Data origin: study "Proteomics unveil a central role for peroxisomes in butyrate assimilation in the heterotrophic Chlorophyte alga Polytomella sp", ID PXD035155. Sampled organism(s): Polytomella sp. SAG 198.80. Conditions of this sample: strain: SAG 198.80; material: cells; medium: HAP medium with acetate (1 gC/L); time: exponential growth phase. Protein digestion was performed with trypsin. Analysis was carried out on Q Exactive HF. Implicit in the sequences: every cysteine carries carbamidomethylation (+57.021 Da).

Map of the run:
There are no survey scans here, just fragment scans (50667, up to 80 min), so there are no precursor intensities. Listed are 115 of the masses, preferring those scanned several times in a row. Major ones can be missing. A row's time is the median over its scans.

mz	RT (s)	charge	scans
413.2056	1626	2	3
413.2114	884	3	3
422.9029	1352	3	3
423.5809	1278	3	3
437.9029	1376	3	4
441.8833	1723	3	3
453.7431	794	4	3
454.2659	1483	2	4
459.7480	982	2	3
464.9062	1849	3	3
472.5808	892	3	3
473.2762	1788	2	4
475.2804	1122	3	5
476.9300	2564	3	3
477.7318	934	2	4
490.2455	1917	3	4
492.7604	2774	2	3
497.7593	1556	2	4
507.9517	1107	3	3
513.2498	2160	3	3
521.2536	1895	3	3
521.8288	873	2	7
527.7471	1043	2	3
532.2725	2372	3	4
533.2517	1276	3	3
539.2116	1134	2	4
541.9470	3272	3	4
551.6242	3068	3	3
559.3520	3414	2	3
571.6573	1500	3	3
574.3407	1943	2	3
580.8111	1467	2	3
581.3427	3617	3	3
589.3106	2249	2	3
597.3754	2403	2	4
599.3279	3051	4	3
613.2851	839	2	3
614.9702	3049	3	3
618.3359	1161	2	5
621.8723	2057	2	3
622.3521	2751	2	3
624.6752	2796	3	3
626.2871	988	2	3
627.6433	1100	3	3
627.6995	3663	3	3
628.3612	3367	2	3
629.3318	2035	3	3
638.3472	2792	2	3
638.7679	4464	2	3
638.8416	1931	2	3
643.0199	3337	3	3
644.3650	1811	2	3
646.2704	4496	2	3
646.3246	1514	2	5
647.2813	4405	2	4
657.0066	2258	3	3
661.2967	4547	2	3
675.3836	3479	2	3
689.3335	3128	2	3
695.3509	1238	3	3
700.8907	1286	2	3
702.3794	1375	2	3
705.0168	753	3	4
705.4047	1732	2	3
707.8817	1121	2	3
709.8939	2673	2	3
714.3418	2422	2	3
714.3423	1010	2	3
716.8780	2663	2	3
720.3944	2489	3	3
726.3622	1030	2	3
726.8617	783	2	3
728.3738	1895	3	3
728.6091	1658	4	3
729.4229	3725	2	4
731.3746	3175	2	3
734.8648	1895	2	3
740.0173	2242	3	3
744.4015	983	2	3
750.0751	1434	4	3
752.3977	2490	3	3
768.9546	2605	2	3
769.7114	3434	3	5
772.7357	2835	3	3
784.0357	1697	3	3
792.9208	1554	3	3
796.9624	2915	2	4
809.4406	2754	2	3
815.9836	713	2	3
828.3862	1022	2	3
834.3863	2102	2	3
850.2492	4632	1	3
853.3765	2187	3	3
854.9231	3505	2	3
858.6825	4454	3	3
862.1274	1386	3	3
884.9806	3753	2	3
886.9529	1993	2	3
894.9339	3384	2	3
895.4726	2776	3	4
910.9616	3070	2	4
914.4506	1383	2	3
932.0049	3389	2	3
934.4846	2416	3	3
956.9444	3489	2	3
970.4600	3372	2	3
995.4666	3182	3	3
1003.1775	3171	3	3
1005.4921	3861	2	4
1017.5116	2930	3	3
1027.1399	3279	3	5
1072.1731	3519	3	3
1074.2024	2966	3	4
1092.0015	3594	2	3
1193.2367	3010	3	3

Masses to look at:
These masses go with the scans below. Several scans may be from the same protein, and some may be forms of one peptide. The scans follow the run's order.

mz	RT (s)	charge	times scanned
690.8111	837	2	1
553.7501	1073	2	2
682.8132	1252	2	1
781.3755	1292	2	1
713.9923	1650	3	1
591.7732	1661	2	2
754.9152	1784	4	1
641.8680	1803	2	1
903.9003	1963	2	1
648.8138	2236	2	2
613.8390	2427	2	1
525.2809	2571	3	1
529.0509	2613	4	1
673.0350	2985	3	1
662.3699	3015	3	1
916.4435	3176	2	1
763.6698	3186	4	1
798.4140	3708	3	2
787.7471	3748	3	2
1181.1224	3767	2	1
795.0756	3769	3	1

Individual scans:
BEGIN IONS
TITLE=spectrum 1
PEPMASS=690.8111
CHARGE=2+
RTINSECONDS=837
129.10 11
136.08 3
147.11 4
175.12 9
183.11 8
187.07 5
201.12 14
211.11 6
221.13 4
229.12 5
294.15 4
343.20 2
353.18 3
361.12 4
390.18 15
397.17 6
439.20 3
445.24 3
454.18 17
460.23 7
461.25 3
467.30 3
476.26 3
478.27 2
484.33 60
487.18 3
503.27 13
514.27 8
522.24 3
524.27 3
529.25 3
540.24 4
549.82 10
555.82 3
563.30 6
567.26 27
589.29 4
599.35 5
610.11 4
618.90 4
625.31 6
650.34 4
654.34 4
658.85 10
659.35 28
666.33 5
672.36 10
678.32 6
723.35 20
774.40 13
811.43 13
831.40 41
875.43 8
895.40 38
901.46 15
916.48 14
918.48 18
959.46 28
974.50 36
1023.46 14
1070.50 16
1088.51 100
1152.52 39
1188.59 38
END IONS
Sequence: EVEGAGDGVLCM(+15.99)K (near certain, 99%)
Source protein: Acetyl-coenzyme A synthetase (PPAR00522_LOCUS11893, A0A6U0VSC6, Polytomella parva)
Matched peaks: 129.10 = y1-H2O, 147.11 = y1, 201.12 = a2, 211.11 = b2-H2O, 229.12 = b2, 294.15 = y2, 390.18 = y3-CH4SO, 397.17 = b4-H2O, 439.20 = y8-H2O++, 454.18 = y3, 503.27 = y4-CH4SO, 567.26 = y4, 659.35 = y6-CH4SO, 666.33 = y5, 723.35 = y6, 831.40 = y8-CH4SO, 895.40 = y8, 959.46 = y10-CH4SO, 1023.46 = y10, 1088.51 = y11-CH4SO

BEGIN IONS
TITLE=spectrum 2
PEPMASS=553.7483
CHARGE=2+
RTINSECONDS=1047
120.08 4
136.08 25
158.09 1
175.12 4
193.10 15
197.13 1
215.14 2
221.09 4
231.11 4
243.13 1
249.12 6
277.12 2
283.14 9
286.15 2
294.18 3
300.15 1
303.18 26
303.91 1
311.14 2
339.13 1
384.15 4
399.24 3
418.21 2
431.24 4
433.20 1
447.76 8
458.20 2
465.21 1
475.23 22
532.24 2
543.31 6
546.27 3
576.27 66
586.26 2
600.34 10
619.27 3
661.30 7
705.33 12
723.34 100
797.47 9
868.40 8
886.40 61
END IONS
Sequence: GYYFTGDGAR (near certain, 99%)
Source protein: Acetyl-coenzyme A synthetase (PPAR00522_LOCUS11893, A0A6U0VSC6, Polytomella parva)
Matched peaks: 120.08 = immonium F, 136.08 = immonium Y, 158.09 = y1-NH3, 175.12 = y1, 193.10 = a2, 221.09 = b2, 231.11 = internal FT-H2O, 249.12 = internal FT, 283.14 = internal YF-CO, 286.15 = y3-NH3, 303.18 = y3, 311.14 = internal YF, 384.15 = b3, 418.21 = y4, 458.20 = y5-NH3, 475.23 = y5, 576.27 = y6, 705.33 = y7-H2O, 723.34 = y7, 868.40 = y8-H2O, 886.40 = y8

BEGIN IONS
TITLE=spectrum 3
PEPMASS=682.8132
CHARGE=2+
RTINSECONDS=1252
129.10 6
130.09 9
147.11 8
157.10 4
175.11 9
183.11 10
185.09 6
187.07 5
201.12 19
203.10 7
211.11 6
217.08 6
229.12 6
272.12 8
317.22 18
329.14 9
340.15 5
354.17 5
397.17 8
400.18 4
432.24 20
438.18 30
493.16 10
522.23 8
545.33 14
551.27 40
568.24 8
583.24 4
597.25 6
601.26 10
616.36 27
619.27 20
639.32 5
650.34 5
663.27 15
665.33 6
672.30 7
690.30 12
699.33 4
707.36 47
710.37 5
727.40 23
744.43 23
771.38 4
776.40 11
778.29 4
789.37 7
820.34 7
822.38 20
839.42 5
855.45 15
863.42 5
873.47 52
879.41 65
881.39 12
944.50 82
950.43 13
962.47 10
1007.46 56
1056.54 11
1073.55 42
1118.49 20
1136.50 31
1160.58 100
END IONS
Against scan 1, the neutral mass is about 16.00 Da lighter. Recurring here: that scan's b2 and y1. Shifted by that mass: scan 1's y3 to 438.18, y4 to 551.27, y5 to 650.34, y6 to 707.36, y8 to 879.41.
Sequence: EVEGAGDGVLCMK (near certain, 99%)
Source protein: Acetyl-coenzyme A synthetase (PPAR00522_LOCUS11893, A0A6U0VSC6, Polytomella parva)
Matched peaks: 129.10 = y1-H2O, 130.09 = y1-NH3, 147.11 = y1, 201.12 = a2, 211.11 = b2-H2O, 229.12 = b2, 272.12 = internal DGV, 329.14 = internal GDGV, 340.15 = b3-H2O, 397.17 = b4-H2O, 438.18 = y3, 551.27 = y4, 650.34 = y5, 707.36 = y6, 822.38 = y7, 879.41 = y8, 950.43 = y9, 1007.46 = y10, 1118.49 = y11-H2O, 1136.50 = y11

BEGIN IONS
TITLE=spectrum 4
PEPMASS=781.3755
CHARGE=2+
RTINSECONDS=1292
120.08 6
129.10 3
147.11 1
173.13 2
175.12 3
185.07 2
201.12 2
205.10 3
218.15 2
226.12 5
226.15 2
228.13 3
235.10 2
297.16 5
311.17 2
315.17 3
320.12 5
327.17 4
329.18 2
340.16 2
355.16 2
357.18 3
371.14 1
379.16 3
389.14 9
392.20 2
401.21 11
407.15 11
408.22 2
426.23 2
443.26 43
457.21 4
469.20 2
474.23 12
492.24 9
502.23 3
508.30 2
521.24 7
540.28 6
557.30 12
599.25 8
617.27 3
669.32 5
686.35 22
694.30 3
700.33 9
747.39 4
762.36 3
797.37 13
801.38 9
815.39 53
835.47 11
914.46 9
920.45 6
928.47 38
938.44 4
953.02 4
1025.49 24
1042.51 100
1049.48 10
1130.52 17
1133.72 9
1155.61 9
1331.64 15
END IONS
Sequence: FGDSINLEENPQAK (near certain, 99%)
Source protein: Prefoldin subunit 4 (PPAR00522_LOCUS14444, A0A7S0V407, Polytomella parva)
Matched peaks: 120.08 = immonium F, 129.10 = y1-H2O, 147.11 = y1, 201.12 = y2-NH3, 205.10 = b2, 218.15 = y2, 226.12 = internal PQ, 228.13 = internal IN, 297.16 = internal PQA, 315.17 = internal SIN, 320.12 = b3, 329.18 = y3-NH3, 340.16 = internal NPQ, 357.18 = internal NLE, 379.16 = a4, 389.14 = b4-H2O, 407.15 = b4, 426.23 = y4-NH3, 443.26 = y4, 502.23 = b5-H2O, 540.28 = y5-NH3, 557.30 = y5, 669.32 = y6-NH3, 686.35 = y6, 797.37 = y7-H2O, 815.39 = y7, 928.47 = y8, 1025.49 = y9-NH3, 1042.51 = y9, 1155.61 = y10

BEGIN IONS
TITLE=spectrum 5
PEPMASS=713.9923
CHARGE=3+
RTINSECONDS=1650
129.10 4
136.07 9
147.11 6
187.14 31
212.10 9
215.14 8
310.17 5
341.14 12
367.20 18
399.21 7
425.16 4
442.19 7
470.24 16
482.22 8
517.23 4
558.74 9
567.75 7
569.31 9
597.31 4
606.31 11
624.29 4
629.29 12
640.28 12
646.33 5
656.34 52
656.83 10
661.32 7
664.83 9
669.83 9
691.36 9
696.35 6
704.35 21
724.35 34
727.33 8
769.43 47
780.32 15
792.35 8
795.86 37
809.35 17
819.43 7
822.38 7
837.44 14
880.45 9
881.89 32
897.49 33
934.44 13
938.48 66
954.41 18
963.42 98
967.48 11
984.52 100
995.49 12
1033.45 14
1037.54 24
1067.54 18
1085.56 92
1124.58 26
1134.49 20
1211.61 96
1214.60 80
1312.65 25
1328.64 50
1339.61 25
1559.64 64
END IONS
Sequence: TIYGDHDRFAATYFDGYK (near certain, 99%)
Source protein: Acetyl-coenzyme A synthetase (PPAR00522_LOCUS11893, A0A6U0VSC6, Polytomella parva)
Matched peaks: 129.10 = y1-H2O, 136.07 = immonium Y, 147.11 = y1, 187.14 = a2, 215.14 = b2, 310.17 = y2, 367.20 = y3, 482.22 = y4, 624.29 = b11++, 629.29 = y5, 669.83 = y11++, 792.35 = y6, 795.86 = y13++, 881.89 = y15++, 954.41 = y16-H2O++, 963.42 = y16++

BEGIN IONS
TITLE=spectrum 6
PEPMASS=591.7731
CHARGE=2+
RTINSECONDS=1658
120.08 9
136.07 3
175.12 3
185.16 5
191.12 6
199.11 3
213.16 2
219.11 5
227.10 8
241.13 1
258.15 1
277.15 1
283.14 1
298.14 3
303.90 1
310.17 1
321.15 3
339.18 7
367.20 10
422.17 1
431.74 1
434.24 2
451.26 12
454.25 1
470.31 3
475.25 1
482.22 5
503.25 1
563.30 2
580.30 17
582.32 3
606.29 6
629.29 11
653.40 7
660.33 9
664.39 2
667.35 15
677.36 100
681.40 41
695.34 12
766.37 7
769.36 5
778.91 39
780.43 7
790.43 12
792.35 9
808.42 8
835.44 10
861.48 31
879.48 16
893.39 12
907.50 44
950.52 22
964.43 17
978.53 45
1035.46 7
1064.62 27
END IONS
Against scan 5, this peptide measures about 957.42 Da lighter. Recurring here: scan 5's y2, y3, y4, y5 and y6.
Sequence: FAATYFDGYK (very likely, 90%)
Source protein: Acetyl-coenzyme A synthetase (PPAR00522_LOCUS11893, A0A6U0VSC6, Polytomella parva)
Matched peaks: 120.08 = immonium F, 136.07 = immonium Y, 191.12 = a2, 219.11 = b2, 310.17 = y2, 367.20 = y3, 482.22 = y4, 629.29 = y5, 792.35 = y6, 893.39 = y7, 964.43 = y8, 1035.46 = y9

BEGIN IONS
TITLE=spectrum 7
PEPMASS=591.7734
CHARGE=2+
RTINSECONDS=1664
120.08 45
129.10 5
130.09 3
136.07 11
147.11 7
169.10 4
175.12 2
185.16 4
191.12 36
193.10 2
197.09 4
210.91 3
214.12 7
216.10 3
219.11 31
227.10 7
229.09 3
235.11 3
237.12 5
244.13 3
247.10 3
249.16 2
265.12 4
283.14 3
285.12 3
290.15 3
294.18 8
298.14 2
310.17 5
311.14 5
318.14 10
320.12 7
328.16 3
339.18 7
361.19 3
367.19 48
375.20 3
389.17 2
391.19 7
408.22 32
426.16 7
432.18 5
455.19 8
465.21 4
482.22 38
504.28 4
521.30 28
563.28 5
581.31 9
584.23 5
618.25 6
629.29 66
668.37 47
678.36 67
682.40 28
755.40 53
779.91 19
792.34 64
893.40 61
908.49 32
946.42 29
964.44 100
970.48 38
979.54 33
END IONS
Same precursor as scan 6 and at about the same time. Recurring here: that scan's b2, y2, y3, y4, y5, y6, y7 and y8.
Sequence: FAATYFDGYK (near certain, 99%)
Source protein: Acetyl-coenzyme A synthetase (PPAR00522_LOCUS11893, A0A6U0VSC6, Polytomella parva)
Matched peaks: 120.08 = immonium F, 129.10 = y1-H2O, 130.09 = y1-NH3, 136.07 = immonium Y, 147.11 = y1, 191.12 = a2, 219.11 = b2, 237.12 = internal TY-CO, 244.13 = internal AAT, 247.10 = internal TY-H2O, 265.12 = internal TY, 283.14 = internal YF-CO, 290.15 = b3, 310.17 = y2, 311.14 = internal YF, 320.12 = internal FDG, 367.19 = y3, 391.19 = b4, 426.16 = internal YFD, 482.22 = y4, 629.29 = y5, 792.34 = y6, 893.40 = y7, 946.42 = y8-H2O, 964.44 = y8

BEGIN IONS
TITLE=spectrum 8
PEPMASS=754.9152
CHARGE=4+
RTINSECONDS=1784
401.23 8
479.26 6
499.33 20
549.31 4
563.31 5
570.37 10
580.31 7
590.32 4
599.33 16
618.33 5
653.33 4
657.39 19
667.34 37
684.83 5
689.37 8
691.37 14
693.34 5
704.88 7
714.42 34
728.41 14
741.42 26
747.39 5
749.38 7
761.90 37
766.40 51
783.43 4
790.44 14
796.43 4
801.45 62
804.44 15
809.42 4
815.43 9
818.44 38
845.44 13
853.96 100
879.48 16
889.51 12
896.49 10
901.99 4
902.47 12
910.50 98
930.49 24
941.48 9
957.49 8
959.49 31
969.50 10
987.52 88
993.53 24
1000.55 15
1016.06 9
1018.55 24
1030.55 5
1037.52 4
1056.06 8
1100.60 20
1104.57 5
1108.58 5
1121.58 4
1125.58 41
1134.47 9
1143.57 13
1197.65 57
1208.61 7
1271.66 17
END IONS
Sequence: no reliable match

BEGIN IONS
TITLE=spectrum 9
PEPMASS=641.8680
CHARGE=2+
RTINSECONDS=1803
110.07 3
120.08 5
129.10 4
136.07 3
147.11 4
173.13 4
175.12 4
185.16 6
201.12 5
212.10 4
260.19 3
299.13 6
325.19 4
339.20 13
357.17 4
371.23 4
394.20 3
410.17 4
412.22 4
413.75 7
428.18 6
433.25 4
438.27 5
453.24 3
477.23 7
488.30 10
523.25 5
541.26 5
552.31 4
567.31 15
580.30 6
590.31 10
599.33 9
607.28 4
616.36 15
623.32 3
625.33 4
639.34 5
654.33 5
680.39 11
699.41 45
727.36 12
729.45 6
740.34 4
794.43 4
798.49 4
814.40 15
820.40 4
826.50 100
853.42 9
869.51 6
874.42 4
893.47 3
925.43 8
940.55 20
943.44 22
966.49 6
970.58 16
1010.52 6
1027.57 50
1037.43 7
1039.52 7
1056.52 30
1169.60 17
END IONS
Sequence: AAISNPIQVELK (near certain, 99%)
Source protein: U6 snRNA-associated Sm-like protein LSm4 (LSM4, A0A7S0VCK5, Polytomella parva)
Matched peaks: 129.10 = y1-H2O, 147.11 = y1, 260.19 = y2, 299.13 = internal SNP, 325.19 = b4-H2O, 339.20 = internal PIQ, 357.17 = internal QVE, 371.23 = y3-H2O, 412.22 = internal ISNP, 413.75 = y7++, 438.27 = internal PIQV, 453.24 = internal NPIQ, 488.30 = y4, 567.31 = internal PIQVE, 599.33 = y5-NH3, 616.36 = y5, 729.45 = y6, 826.50 = y7, 940.55 = y8, 1027.57 = y9

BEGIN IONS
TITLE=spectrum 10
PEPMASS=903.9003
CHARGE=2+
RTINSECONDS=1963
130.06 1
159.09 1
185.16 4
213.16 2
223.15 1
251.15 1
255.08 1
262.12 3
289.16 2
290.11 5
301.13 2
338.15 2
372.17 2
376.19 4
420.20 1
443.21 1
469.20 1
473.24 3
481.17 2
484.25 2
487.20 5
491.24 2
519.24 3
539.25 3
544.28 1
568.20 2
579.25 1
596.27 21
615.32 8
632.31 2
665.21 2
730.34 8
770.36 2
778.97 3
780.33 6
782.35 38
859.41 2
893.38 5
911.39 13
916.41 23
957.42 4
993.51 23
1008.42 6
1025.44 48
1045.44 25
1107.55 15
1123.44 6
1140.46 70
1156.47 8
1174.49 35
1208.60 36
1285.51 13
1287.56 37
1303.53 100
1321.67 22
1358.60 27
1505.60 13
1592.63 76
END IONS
Sequence: FGGWALEEGEDAAGSGPR picked at isotope +1 (very likely, 90%)
Source protein: Uncharacterized protein (PPAR00522_LOCUS9737, A0A7S0YJA0, Polytomella parva)
Matched peaks: 159.09 = immonium W, 262.12 = b3, 301.13 = internal GGW, 372.17 = internal GGWA, 473.24 = y5, 519.24 = b5, 544.28 = y6, 615.32 = y7, 632.31 = b6, 730.34 = y8, 916.41 = y10, 1045.44 = y11, 1156.47 = y12-H2O, 1174.49 = y12, 1287.56 = y13, 1358.60 = y14

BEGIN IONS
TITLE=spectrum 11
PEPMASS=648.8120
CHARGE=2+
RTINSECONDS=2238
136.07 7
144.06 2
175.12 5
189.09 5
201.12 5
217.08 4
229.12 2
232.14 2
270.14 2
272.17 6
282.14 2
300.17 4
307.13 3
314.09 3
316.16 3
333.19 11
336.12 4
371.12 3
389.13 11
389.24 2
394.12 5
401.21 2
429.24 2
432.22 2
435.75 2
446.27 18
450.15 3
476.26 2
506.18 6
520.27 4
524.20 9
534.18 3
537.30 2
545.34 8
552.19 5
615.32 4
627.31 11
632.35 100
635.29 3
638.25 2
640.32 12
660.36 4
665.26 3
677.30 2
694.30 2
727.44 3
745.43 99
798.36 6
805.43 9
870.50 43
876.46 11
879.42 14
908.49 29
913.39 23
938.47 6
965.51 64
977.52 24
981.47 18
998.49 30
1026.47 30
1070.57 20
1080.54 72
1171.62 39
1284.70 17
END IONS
Sequence: DTDGYIWITGR (near certain, 99%)
Source protein: Acetyl-coenzyme A synthetase (PPAR00522_LOCUS11893, A0A6U0VSC6, Polytomella parva)
Matched peaks: 136.07 = immonium Y, 175.12 = y1, 189.09 = a2, 217.08 = b2, 232.14 = y2, 300.17 = internal IW, 314.09 = b3-H2O, 316.16 = y3-NH3, 333.19 = y3, 336.12 = internal DGY, 371.12 = b4-H2O, 389.13 = b4, 429.24 = y4-NH3, 446.27 = y4, 524.20 = a5, 534.18 = b5-H2O, 552.19 = b5, 615.32 = y5-NH3, 632.35 = y5, 745.43 = y6, 908.49 = y7, 965.51 = y8, 1080.54 = y9

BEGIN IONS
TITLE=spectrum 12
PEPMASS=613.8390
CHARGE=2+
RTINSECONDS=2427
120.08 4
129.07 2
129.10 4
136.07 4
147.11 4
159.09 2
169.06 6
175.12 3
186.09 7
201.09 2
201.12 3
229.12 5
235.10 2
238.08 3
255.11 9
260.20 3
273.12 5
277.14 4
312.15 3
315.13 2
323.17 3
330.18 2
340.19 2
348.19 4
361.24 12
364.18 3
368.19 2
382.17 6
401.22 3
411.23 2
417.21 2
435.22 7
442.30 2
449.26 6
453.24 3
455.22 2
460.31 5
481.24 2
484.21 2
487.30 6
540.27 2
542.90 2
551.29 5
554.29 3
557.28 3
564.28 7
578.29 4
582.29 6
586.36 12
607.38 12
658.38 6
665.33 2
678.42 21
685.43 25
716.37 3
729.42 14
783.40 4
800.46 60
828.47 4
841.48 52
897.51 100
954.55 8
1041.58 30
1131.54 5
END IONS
Sequence: GQSIYAFVTLK (near certain, 99%)
Source protein: Acetyl-coenzyme A synthetase (PPAR00522_LOCUS11893, A0A6U0VSC6, Polytomella parva)
Matched peaks: 120.08 = immonium F, 129.10 = y1-H2O, 136.07 = immonium Y, 147.11 = y1, 169.06 = b2-NH3, 186.09 = b2, 255.11 = b3-H2O, 260.20 = y2, 273.12 = b3, 348.19 = internal IYA, 361.24 = y3, 364.18 = internal SIY, 368.19 = b4-H2O, 382.17 = internal YAF, 435.22 = internal SIYA, 442.30 = y4-H2O, 460.31 = y4, 481.24 = internal YAFV, 607.38 = y5, 678.42 = y6, 841.48 = y7, 954.55 = y8, 1041.58 = y9

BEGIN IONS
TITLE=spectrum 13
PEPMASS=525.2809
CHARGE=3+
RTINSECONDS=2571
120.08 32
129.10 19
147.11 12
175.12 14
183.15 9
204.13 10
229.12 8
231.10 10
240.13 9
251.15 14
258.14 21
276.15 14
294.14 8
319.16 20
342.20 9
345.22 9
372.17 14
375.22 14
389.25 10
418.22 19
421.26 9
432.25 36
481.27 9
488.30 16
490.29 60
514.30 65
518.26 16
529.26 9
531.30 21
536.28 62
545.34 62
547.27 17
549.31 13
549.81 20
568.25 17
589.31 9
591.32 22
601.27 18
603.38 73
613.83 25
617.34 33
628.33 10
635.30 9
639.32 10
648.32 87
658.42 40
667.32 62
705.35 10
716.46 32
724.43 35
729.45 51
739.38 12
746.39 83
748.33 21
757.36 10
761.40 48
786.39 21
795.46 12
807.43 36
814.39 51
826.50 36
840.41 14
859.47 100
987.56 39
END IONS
Sequence: ETVEQKLEELVEK (near certain, 99%)
Source protein: Prefoldin subunit 4 (PPAR00522_LOCUS14444, A0A7S0V407, Polytomella parva)
Matched peaks: 129.10 = y1-H2O, 147.11 = y1, 231.10 = b2, 258.14 = y2-H2O, 276.15 = y2, 342.20 = internal ELV, 372.17 = internal LEE, 375.22 = y3, 488.30 = y4, 549.31 = y9-H2O++, 549.81 = y9-NH3++, 613.83 = y10-H2O++, 617.34 = y5, 705.35 = b12-H2O++, 746.39 = y6, 859.47 = y7, 987.56 = y8

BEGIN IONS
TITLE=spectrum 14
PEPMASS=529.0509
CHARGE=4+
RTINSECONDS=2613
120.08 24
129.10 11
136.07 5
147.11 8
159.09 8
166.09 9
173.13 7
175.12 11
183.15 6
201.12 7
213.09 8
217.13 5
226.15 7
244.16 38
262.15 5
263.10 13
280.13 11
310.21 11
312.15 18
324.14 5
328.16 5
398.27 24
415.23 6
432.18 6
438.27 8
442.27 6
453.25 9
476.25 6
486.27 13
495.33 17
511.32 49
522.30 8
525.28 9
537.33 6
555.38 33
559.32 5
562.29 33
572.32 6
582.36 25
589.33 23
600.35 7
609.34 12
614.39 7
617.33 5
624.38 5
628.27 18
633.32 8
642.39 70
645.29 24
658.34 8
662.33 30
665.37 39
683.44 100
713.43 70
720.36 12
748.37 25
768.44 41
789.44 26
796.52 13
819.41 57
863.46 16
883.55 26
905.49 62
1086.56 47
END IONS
Sequence: KVIGPFAAPDVIHWAPGLPK (near certain, 99%)
Source protein: Acetyl-coenzyme A synthetase (PPAR00522_LOCUS11893, A0A6U0VSC6, Polytomella parva)
Matched peaks: 120.08 = immonium F, 129.10 = y1-H2O, 147.11 = y1, 159.09 = immonium W, 226.15 = y2-H2O, 244.16 = y2, 312.15 = internal PDV, 398.27 = b4, 415.23 = internal IGPF, 453.25 = y8++, 495.33 = b5, 511.32 = y5, 559.32 = y10++, 562.29 = internal PDVIH, 582.36 = y6, 614.39 = a6, 624.38 = b6-H2O, 642.39 = b6, 665.37 = y12++, 713.43 = b7, 748.37 = internal PDVIHW, 768.44 = y7, 905.49 = y8

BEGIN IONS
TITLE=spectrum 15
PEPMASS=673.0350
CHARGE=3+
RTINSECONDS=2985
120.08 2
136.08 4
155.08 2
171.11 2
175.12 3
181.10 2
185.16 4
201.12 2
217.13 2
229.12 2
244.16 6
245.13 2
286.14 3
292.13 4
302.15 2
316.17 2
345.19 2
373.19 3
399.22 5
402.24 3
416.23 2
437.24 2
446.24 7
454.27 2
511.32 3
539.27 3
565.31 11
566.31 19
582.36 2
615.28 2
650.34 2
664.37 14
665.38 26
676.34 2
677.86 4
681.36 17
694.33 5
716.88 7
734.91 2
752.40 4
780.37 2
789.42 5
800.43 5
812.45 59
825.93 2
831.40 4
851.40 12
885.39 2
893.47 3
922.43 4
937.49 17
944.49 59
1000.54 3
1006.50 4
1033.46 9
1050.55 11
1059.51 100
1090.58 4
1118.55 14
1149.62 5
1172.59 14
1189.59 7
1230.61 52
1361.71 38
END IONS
Relative to scan 14, the neutral mass is about 96.09 Da lighter. The peaks in common include that scan's y2, y5 and y6.
Sequence: VIGPFAAPDVIHW(+31.99)APGLPK (very likely, 90%)
Source protein: Acetyl-coenzyme A synthetase (PPAR00522_LOCUS11893, A0A6U0VSC6, Polytomella parva)
Matched peaks: 120.08 = immonium F, 185.16 = a2, 244.16 = y2, 302.15 = internal GPF, 316.17 = internal PFA, 373.19 = internal GPFA, 511.32 = y5, 582.36 = y6, 681.36 = y12++, 716.88 = y13++, 752.40 = y14++, 780.37 = internal PDVIHW(+31.99), 800.43 = y7, 825.93 = y15++, 937.49 = y8, 1050.55 = y9, 1149.62 = y10, 1361.71 = y12

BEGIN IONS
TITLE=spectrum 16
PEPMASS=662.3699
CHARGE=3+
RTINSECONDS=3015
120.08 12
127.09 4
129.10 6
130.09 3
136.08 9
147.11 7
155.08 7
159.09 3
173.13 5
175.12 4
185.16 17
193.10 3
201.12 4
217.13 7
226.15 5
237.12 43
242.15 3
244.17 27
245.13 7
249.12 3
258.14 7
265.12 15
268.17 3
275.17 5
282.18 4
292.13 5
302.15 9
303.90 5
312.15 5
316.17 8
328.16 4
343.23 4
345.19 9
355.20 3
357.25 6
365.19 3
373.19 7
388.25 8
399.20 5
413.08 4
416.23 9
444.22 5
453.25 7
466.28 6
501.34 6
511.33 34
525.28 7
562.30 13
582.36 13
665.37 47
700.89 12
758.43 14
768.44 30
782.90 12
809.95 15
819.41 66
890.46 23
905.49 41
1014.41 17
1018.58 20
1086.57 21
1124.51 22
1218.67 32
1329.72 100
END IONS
Compared with scan 15, this peptide measures about 32.00 Da lighter. Shared peaks include scan 15's y2, y5 and y6. Moved by the same mass, divided by the ion's charge: that scan's y7 to 768.44, y8 to 905.49, y9 to 1018.58, y12 to 1329.72, y12++ to 665.37.
Sequence: VIGPFAAPDVIHWAPGLPK (near certain, 99%)
Source protein: Acetyl-coenzyme A synthetase (PPAR00522_LOCUS11893, A0A6U0VSC6, Polytomella parva)
Matched peaks: 120.08 = immonium F, 127.09 = internal GP-CO, 129.10 = y1-H2O, 130.09 = y1-NH3, 147.11 = y1, 155.08 = internal GP, 159.09 = immonium W, 185.16 = a2, 217.13 = internal PF-CO, 226.15 = y2-H2O, 244.17 = y2, 245.13 = internal PF, 268.17 = internal IGP, 302.15 = internal GPF, 312.15 = internal PDV, 316.17 = internal PFA, 357.25 = y3, 373.19 = internal GPFA, 453.25 = y8++, 511.33 = y5, 562.30 = internal PDVIH, 582.36 = y6, 665.37 = y12++, 700.89 = y13++, 768.44 = y7, 809.95 = y15++, 905.49 = y8, 1018.58 = y9, 1329.72 = y12

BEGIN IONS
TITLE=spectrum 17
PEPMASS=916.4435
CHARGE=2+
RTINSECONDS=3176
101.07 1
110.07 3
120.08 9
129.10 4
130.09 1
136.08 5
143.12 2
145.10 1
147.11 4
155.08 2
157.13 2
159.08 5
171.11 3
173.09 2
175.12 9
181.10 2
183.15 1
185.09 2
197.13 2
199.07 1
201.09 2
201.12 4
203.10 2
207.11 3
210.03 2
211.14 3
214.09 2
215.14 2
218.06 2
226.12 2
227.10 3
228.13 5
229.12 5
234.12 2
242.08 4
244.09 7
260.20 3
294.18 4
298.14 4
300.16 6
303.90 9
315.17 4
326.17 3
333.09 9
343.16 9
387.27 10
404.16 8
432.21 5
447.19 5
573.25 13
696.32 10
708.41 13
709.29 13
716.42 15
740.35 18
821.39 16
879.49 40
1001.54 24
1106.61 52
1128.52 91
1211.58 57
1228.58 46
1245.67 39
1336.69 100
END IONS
Sequence: GCDVFM(+15.99)NLYITDVIR (very likely, 95%)
Source protein: U6 snRNA-associated Sm-like protein LSm4 (LSM4, A0A7S0VCK5, Polytomella parva)
Matched peaks: 120.08 = immonium F, 136.08 = immonium Y, 175.12 = y1, 218.06 = b2, 333.09 = b3, 387.27 = y3, 716.42 = y6, 879.49 = y7, 1106.61 = y9

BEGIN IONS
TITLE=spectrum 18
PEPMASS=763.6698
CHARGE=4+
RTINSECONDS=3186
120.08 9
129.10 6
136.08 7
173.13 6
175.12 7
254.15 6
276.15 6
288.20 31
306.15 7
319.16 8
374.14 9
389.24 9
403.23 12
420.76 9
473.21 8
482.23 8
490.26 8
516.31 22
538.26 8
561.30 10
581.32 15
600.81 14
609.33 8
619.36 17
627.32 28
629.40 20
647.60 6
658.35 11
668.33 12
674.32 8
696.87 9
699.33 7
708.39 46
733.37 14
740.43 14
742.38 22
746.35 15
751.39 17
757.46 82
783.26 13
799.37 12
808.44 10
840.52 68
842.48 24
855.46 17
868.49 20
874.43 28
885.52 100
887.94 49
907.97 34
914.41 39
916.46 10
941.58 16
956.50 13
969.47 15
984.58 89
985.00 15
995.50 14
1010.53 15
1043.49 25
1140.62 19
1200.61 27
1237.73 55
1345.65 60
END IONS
Sequence: IASKEEKELGDISTLAEPGVVQQLIDLR (near certain, 99%)
Source protein: Acetyl-coenzyme A synthetase (PPAR00522_LOCUS11893, A0A6U0VSC6, Polytomella parva)
Matched peaks: 175.12 = y1, 254.15 = b3-H2O, 288.20 = y2, 403.23 = y3, 516.31 = y4, 600.81 = b11++, 619.36 = y11++, 629.40 = y5, 658.35 = b6, 740.43 = y6-NH3, 742.38 = b14-H2O++, 751.39 = b14++, 757.46 = y6, 808.44 = b23+++, 868.49 = y7-NH3, 885.52 = y7, 907.97 = b17++, 956.50 = b18++, 984.58 = y8, 985.00 = b19++, 1200.61 = b11, 1237.73 = y11

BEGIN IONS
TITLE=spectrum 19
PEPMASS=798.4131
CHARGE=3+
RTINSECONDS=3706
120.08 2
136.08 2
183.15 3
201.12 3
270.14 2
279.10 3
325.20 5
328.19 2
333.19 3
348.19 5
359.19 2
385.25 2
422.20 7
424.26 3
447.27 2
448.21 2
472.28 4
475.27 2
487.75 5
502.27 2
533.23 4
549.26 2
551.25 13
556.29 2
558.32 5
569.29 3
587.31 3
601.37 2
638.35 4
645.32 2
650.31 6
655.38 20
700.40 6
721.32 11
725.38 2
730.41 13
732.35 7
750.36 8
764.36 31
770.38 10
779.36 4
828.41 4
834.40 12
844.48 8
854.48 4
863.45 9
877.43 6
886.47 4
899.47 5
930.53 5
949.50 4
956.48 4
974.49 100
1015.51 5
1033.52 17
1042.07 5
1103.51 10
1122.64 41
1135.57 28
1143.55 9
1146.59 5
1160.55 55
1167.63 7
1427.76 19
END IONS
Sequence: YDLSSLAILGTVGEPINVEGW(+31.99)K (long shot, 30%)
Source protein: Acetyl-coenzyme A synthetase (PPAR00522_LOCUS11893, A0A6U0VSC6, Polytomella parva), if the peptide is right
Matched peaks: 136.08 = immonium Y, 201.12 = internal LS, 279.10 = b2, 359.19 = internal SSLA, 422.20 = y3, 424.26 = internal PINV, 487.75 = y8++, 533.23 = y4-H2O, 551.25 = y4, 650.31 = y5, 732.35 = b7-H2O, 750.36 = b7, 764.36 = y6, 863.45 = b8, 877.43 = y7, 949.50 = y18-NH3++, 956.48 = y8-H2O, 974.49 = y8, 1143.55 = y10-NH3, 1160.55 = y10

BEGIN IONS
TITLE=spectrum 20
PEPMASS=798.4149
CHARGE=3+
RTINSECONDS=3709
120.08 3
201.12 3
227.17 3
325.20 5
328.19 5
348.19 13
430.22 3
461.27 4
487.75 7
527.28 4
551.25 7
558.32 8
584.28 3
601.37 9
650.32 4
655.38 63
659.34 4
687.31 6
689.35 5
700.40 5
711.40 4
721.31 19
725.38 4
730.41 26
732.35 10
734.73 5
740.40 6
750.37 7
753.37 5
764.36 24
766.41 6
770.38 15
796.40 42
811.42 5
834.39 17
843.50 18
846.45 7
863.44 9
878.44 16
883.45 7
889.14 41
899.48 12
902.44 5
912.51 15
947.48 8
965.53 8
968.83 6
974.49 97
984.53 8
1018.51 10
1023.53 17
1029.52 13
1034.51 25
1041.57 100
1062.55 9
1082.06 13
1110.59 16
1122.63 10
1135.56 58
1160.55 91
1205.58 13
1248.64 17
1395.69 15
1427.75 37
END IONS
Sequence: none found

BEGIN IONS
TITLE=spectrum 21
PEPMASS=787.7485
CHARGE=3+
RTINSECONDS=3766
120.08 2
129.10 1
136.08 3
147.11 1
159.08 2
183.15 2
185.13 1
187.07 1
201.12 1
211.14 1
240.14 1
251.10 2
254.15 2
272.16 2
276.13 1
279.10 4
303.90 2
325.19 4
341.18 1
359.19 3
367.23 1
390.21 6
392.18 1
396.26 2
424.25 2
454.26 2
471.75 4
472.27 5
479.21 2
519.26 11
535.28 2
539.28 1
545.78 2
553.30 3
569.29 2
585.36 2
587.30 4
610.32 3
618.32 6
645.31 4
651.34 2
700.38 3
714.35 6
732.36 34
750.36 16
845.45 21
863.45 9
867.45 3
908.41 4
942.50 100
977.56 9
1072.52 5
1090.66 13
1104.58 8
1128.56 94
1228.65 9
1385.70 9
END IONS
Sequence: YDLSSLAILGTVGEPINVEGWK (near certain, 99%)
Source protein: Acetyl-coenzyme A synthetase (PPAR00522_LOCUS11893, A0A6U0VSC6, Polytomella parva)
Matched peaks: 129.10 = y1-H2O, 136.08 = immonium Y, 147.11 = y1, 183.15 = internal PI-CO, 185.13 = internal LA, 187.07 = internal GE, 201.12 = internal LS, 211.14 = internal PI, 251.10 = a2, 254.15 = internal SLA-H2O, 272.16 = internal SLA, 279.10 = b2, 325.19 = internal PIN, 359.19 = internal SSLA, 390.21 = y3, 392.18 = b3, 424.25 = internal PINV, 471.75 = y8++, 479.21 = b4, 519.26 = y4, 553.30 = internal PINVE, 618.32 = y5, 714.35 = y6-H2O, 732.36 = y6, 750.36 = b7, 845.45 = y7, 863.45 = b8, 942.50 = y8, 1128.56 = y10, 1385.70 = y13

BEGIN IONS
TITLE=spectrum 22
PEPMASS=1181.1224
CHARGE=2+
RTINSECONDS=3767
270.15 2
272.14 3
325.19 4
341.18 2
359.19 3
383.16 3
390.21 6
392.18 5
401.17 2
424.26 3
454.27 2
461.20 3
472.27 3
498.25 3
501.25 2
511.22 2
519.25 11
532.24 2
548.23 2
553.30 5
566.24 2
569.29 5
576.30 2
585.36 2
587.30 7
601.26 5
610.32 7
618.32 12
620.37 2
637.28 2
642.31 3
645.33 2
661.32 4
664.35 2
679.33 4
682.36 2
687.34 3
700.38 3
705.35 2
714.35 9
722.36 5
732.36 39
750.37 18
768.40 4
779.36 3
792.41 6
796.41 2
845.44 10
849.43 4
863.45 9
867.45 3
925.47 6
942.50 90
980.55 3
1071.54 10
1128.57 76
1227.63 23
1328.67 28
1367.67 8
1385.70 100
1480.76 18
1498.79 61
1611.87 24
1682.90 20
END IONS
The same neutral mass as scan 21, in a different charge state and at about the same time. Shared peaks include that scan's y3, y4, y5, y6, y7, y8, y10 and y13.
Sequence: YDLSSLAILGTVGEPINVEGWK (near certain, 99%)
Source protein: Acetyl-coenzyme A synthetase (PPAR00522_LOCUS11893, A0A6U0VSC6, Polytomella parva)
Matched peaks: 325.19 = internal PIN, 359.19 = internal SSLA, 390.21 = y3, 392.18 = b3, 424.26 = internal PINV, 461.20 = b4-H2O, 501.25 = y4-H2O, 519.25 = y4, 548.23 = b5-H2O, 553.30 = internal PINVE, 566.24 = b5, 610.32 = internal PINVEG, 618.32 = y5, 661.32 = b6-H2O, 679.33 = b6, 714.35 = y6-H2O, 732.36 = y6, 750.37 = b7, 845.44 = y7, 863.45 = b8, 925.47 = y8-NH3, 942.50 = y8, 1071.54 = y9, 1128.57 = y10, 1227.63 = y11, 1328.67 = y12, 1385.70 = y13, 1480.76 = y14-H2O, 1498.79 = y14, 1611.87 = y15, 1682.90 = y16

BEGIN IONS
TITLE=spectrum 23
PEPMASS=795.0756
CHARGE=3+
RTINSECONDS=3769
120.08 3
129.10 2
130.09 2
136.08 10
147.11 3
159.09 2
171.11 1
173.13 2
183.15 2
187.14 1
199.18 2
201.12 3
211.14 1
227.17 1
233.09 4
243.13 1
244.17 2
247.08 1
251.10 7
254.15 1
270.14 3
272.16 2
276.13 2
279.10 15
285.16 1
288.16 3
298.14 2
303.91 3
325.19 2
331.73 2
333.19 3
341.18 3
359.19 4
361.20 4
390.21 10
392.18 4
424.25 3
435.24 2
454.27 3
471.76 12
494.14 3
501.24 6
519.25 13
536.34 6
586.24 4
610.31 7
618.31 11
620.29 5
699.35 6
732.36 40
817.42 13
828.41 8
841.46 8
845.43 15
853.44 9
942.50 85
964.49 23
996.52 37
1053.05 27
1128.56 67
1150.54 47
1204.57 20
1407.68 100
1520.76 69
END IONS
Compared with scan 22, this peptide measures about 21.97 Da heavier. The peaks in common include that scan's b3, y3, y4, y6 and y8. Moved by the same mass: that scan's y10 to 1150.54, y13 to 1407.68, y14 to 1520.76.
Sequence: YDLSSLAILGTVGEPINVEGWK + a sodium ion in place of a proton (+21.982 Da) (site open) (very likely, 90%)
Source protein: Acetyl-coenzyme A synthetase (PPAR00522_LOCUS11893, A0A6U0VSC6, Polytomella parva)
Matched peaks: 129.10 = y1-H2O, 130.09 = y1-NH3, 136.08 = immonium Y, 147.11 = y1, 159.09 = immonium W, 171.11 = internal LG, 173.13 = internal LS-CO, 183.15 = internal PI-CO, 199.18 = internal IL-CO, 201.12 = internal LS, 211.14 = internal PI, 227.17 = internal IL, 251.10 = a2, 254.15 = internal SLA-H2O, 270.14 = internal LSS-H2O, 272.16 = internal SLA, 279.10 = b2, 288.16 = internal LSS, 325.19 = internal PIN, 333.19 = y2, 359.19 = internal SSLA, 390.21 = y3, 392.18 = b3, 471.76 = y8++, 501.24 = y4-H2O, 519.25 = y4, 732.36 = y6, 817.42 = y15++, 828.41 = y7-NH3, 845.43 = b8-H2O, 942.50 = y8, 996.52 = y19++, 1053.05 = y20++, 1150.54 = y10, 1407.68 = y13, 1520.76 = y14

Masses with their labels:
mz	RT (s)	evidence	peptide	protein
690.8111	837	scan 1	EVEGAGDGVLCM(+15.99)K	Acetyl-coenzyme A synthetase (A0A6U0VSC6)
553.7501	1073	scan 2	GYYFTGDGAR	Acetyl-coenzyme A synthetase (A0A6U0VSC6)
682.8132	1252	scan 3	EVEGAGDGVLCMK	Acetyl-coenzyme A synthetase (A0A6U0VSC6)
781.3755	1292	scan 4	FGDSINLEENPQAK	Prefoldin subunit 4 (A0A7S0V407)
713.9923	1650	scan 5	TIYGDHDRFAATYFDGYK	Acetyl-coenzyme A synthetase (A0A6U0VSC6)
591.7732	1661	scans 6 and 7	FAATYFDGYK	Acetyl-coenzyme A synthetase (A0A6U0VSC6)
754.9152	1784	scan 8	unknown	-
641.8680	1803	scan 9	AAISNPIQVELK	LSM4
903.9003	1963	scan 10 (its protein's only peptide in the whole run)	FGGWALEEGEDAAGSGPR picked at isotope +1	Uncharacterized protein (A0A7S0YJA0) (rests on one peptide)
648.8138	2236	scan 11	DTDGYIWITGR	Acetyl-coenzyme A synthetase (A0A6U0VSC6)
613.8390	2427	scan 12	GQSIYAFVTLK	Acetyl-coenzyme A synthetase (A0A6U0VSC6)
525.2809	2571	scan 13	ETVEQKLEELVEK	Prefoldin subunit 4 (A0A7S0V407)
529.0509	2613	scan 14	KVIGPFAAPDVIHWAPGLPK	Acetyl-coenzyme A synthetase (A0A6U0VSC6)
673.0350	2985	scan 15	VIGPFAAPDVIHW(+31.99)APGLPK	Acetyl-coenzyme A synthetase (A0A6U0VSC6)
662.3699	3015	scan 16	VIGPFAAPDVIHWAPGLPK	Acetyl-coenzyme A synthetase (A0A6U0VSC6)
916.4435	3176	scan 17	GCDVFM(+15.99)NLYITDVIR	LSM4
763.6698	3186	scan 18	IASKEEKELGDISTLAEPGVVQQLIDLR	Acetyl-coenzyme A synthetase (A0A6U0VSC6)
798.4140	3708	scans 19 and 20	YDLSSLAILGTVGEPINVEGW(+31.99)K (only a guess)	Acetyl-coenzyme A synthetase (A0A6U0VSC6), if the peptide is right
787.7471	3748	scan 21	YDLSSLAILGTVGEPINVEGWK	Acetyl-coenzyme A synthetase (A0A6U0VSC6)
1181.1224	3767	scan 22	YDLSSLAILGTVGEPINVEGWK	Acetyl-coenzyme A synthetase (A0A6U0VSC6)
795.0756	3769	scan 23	YDLSSLAILGTVGEPINVEGWK plus a sodium ion in place of a proton (+21.982 Da), site not determined	Acetyl-coenzyme A synthetase (A0A6U0VSC6)

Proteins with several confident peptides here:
- Scans 1, 2, 3, 5, 6, 7, 11, 12, 14, 15, 16, 18, 21, 22 and 23: 10 peptides of Acetyl-coenzyme A synthetase (PPAR00522_LOCUS11893, A0A6U0VSC6, Polytomella parva). These scans cover residues 395-416, 477-489, 498-525, 527-537, 578-588, 607-626 and 640-667 of its 669 residues. Scan 19 may belong here too.
- Scans 4 and 13: 2 peptides of Prefoldin subunit 4 (PPAR00522_LOCUS14444, A0A7S0V407, Polytomella parva). These scans cover residues 74-86 and 116-129 of its 129 residues.
- Scans 9 and 17: 2 peptides of U6 snRNA-associated Sm-like protein LSm4 (LSM4, A0A7S0VCK5, Polytomella parva). These scans cover residues 9-20 and 31-45 of its 152 residues.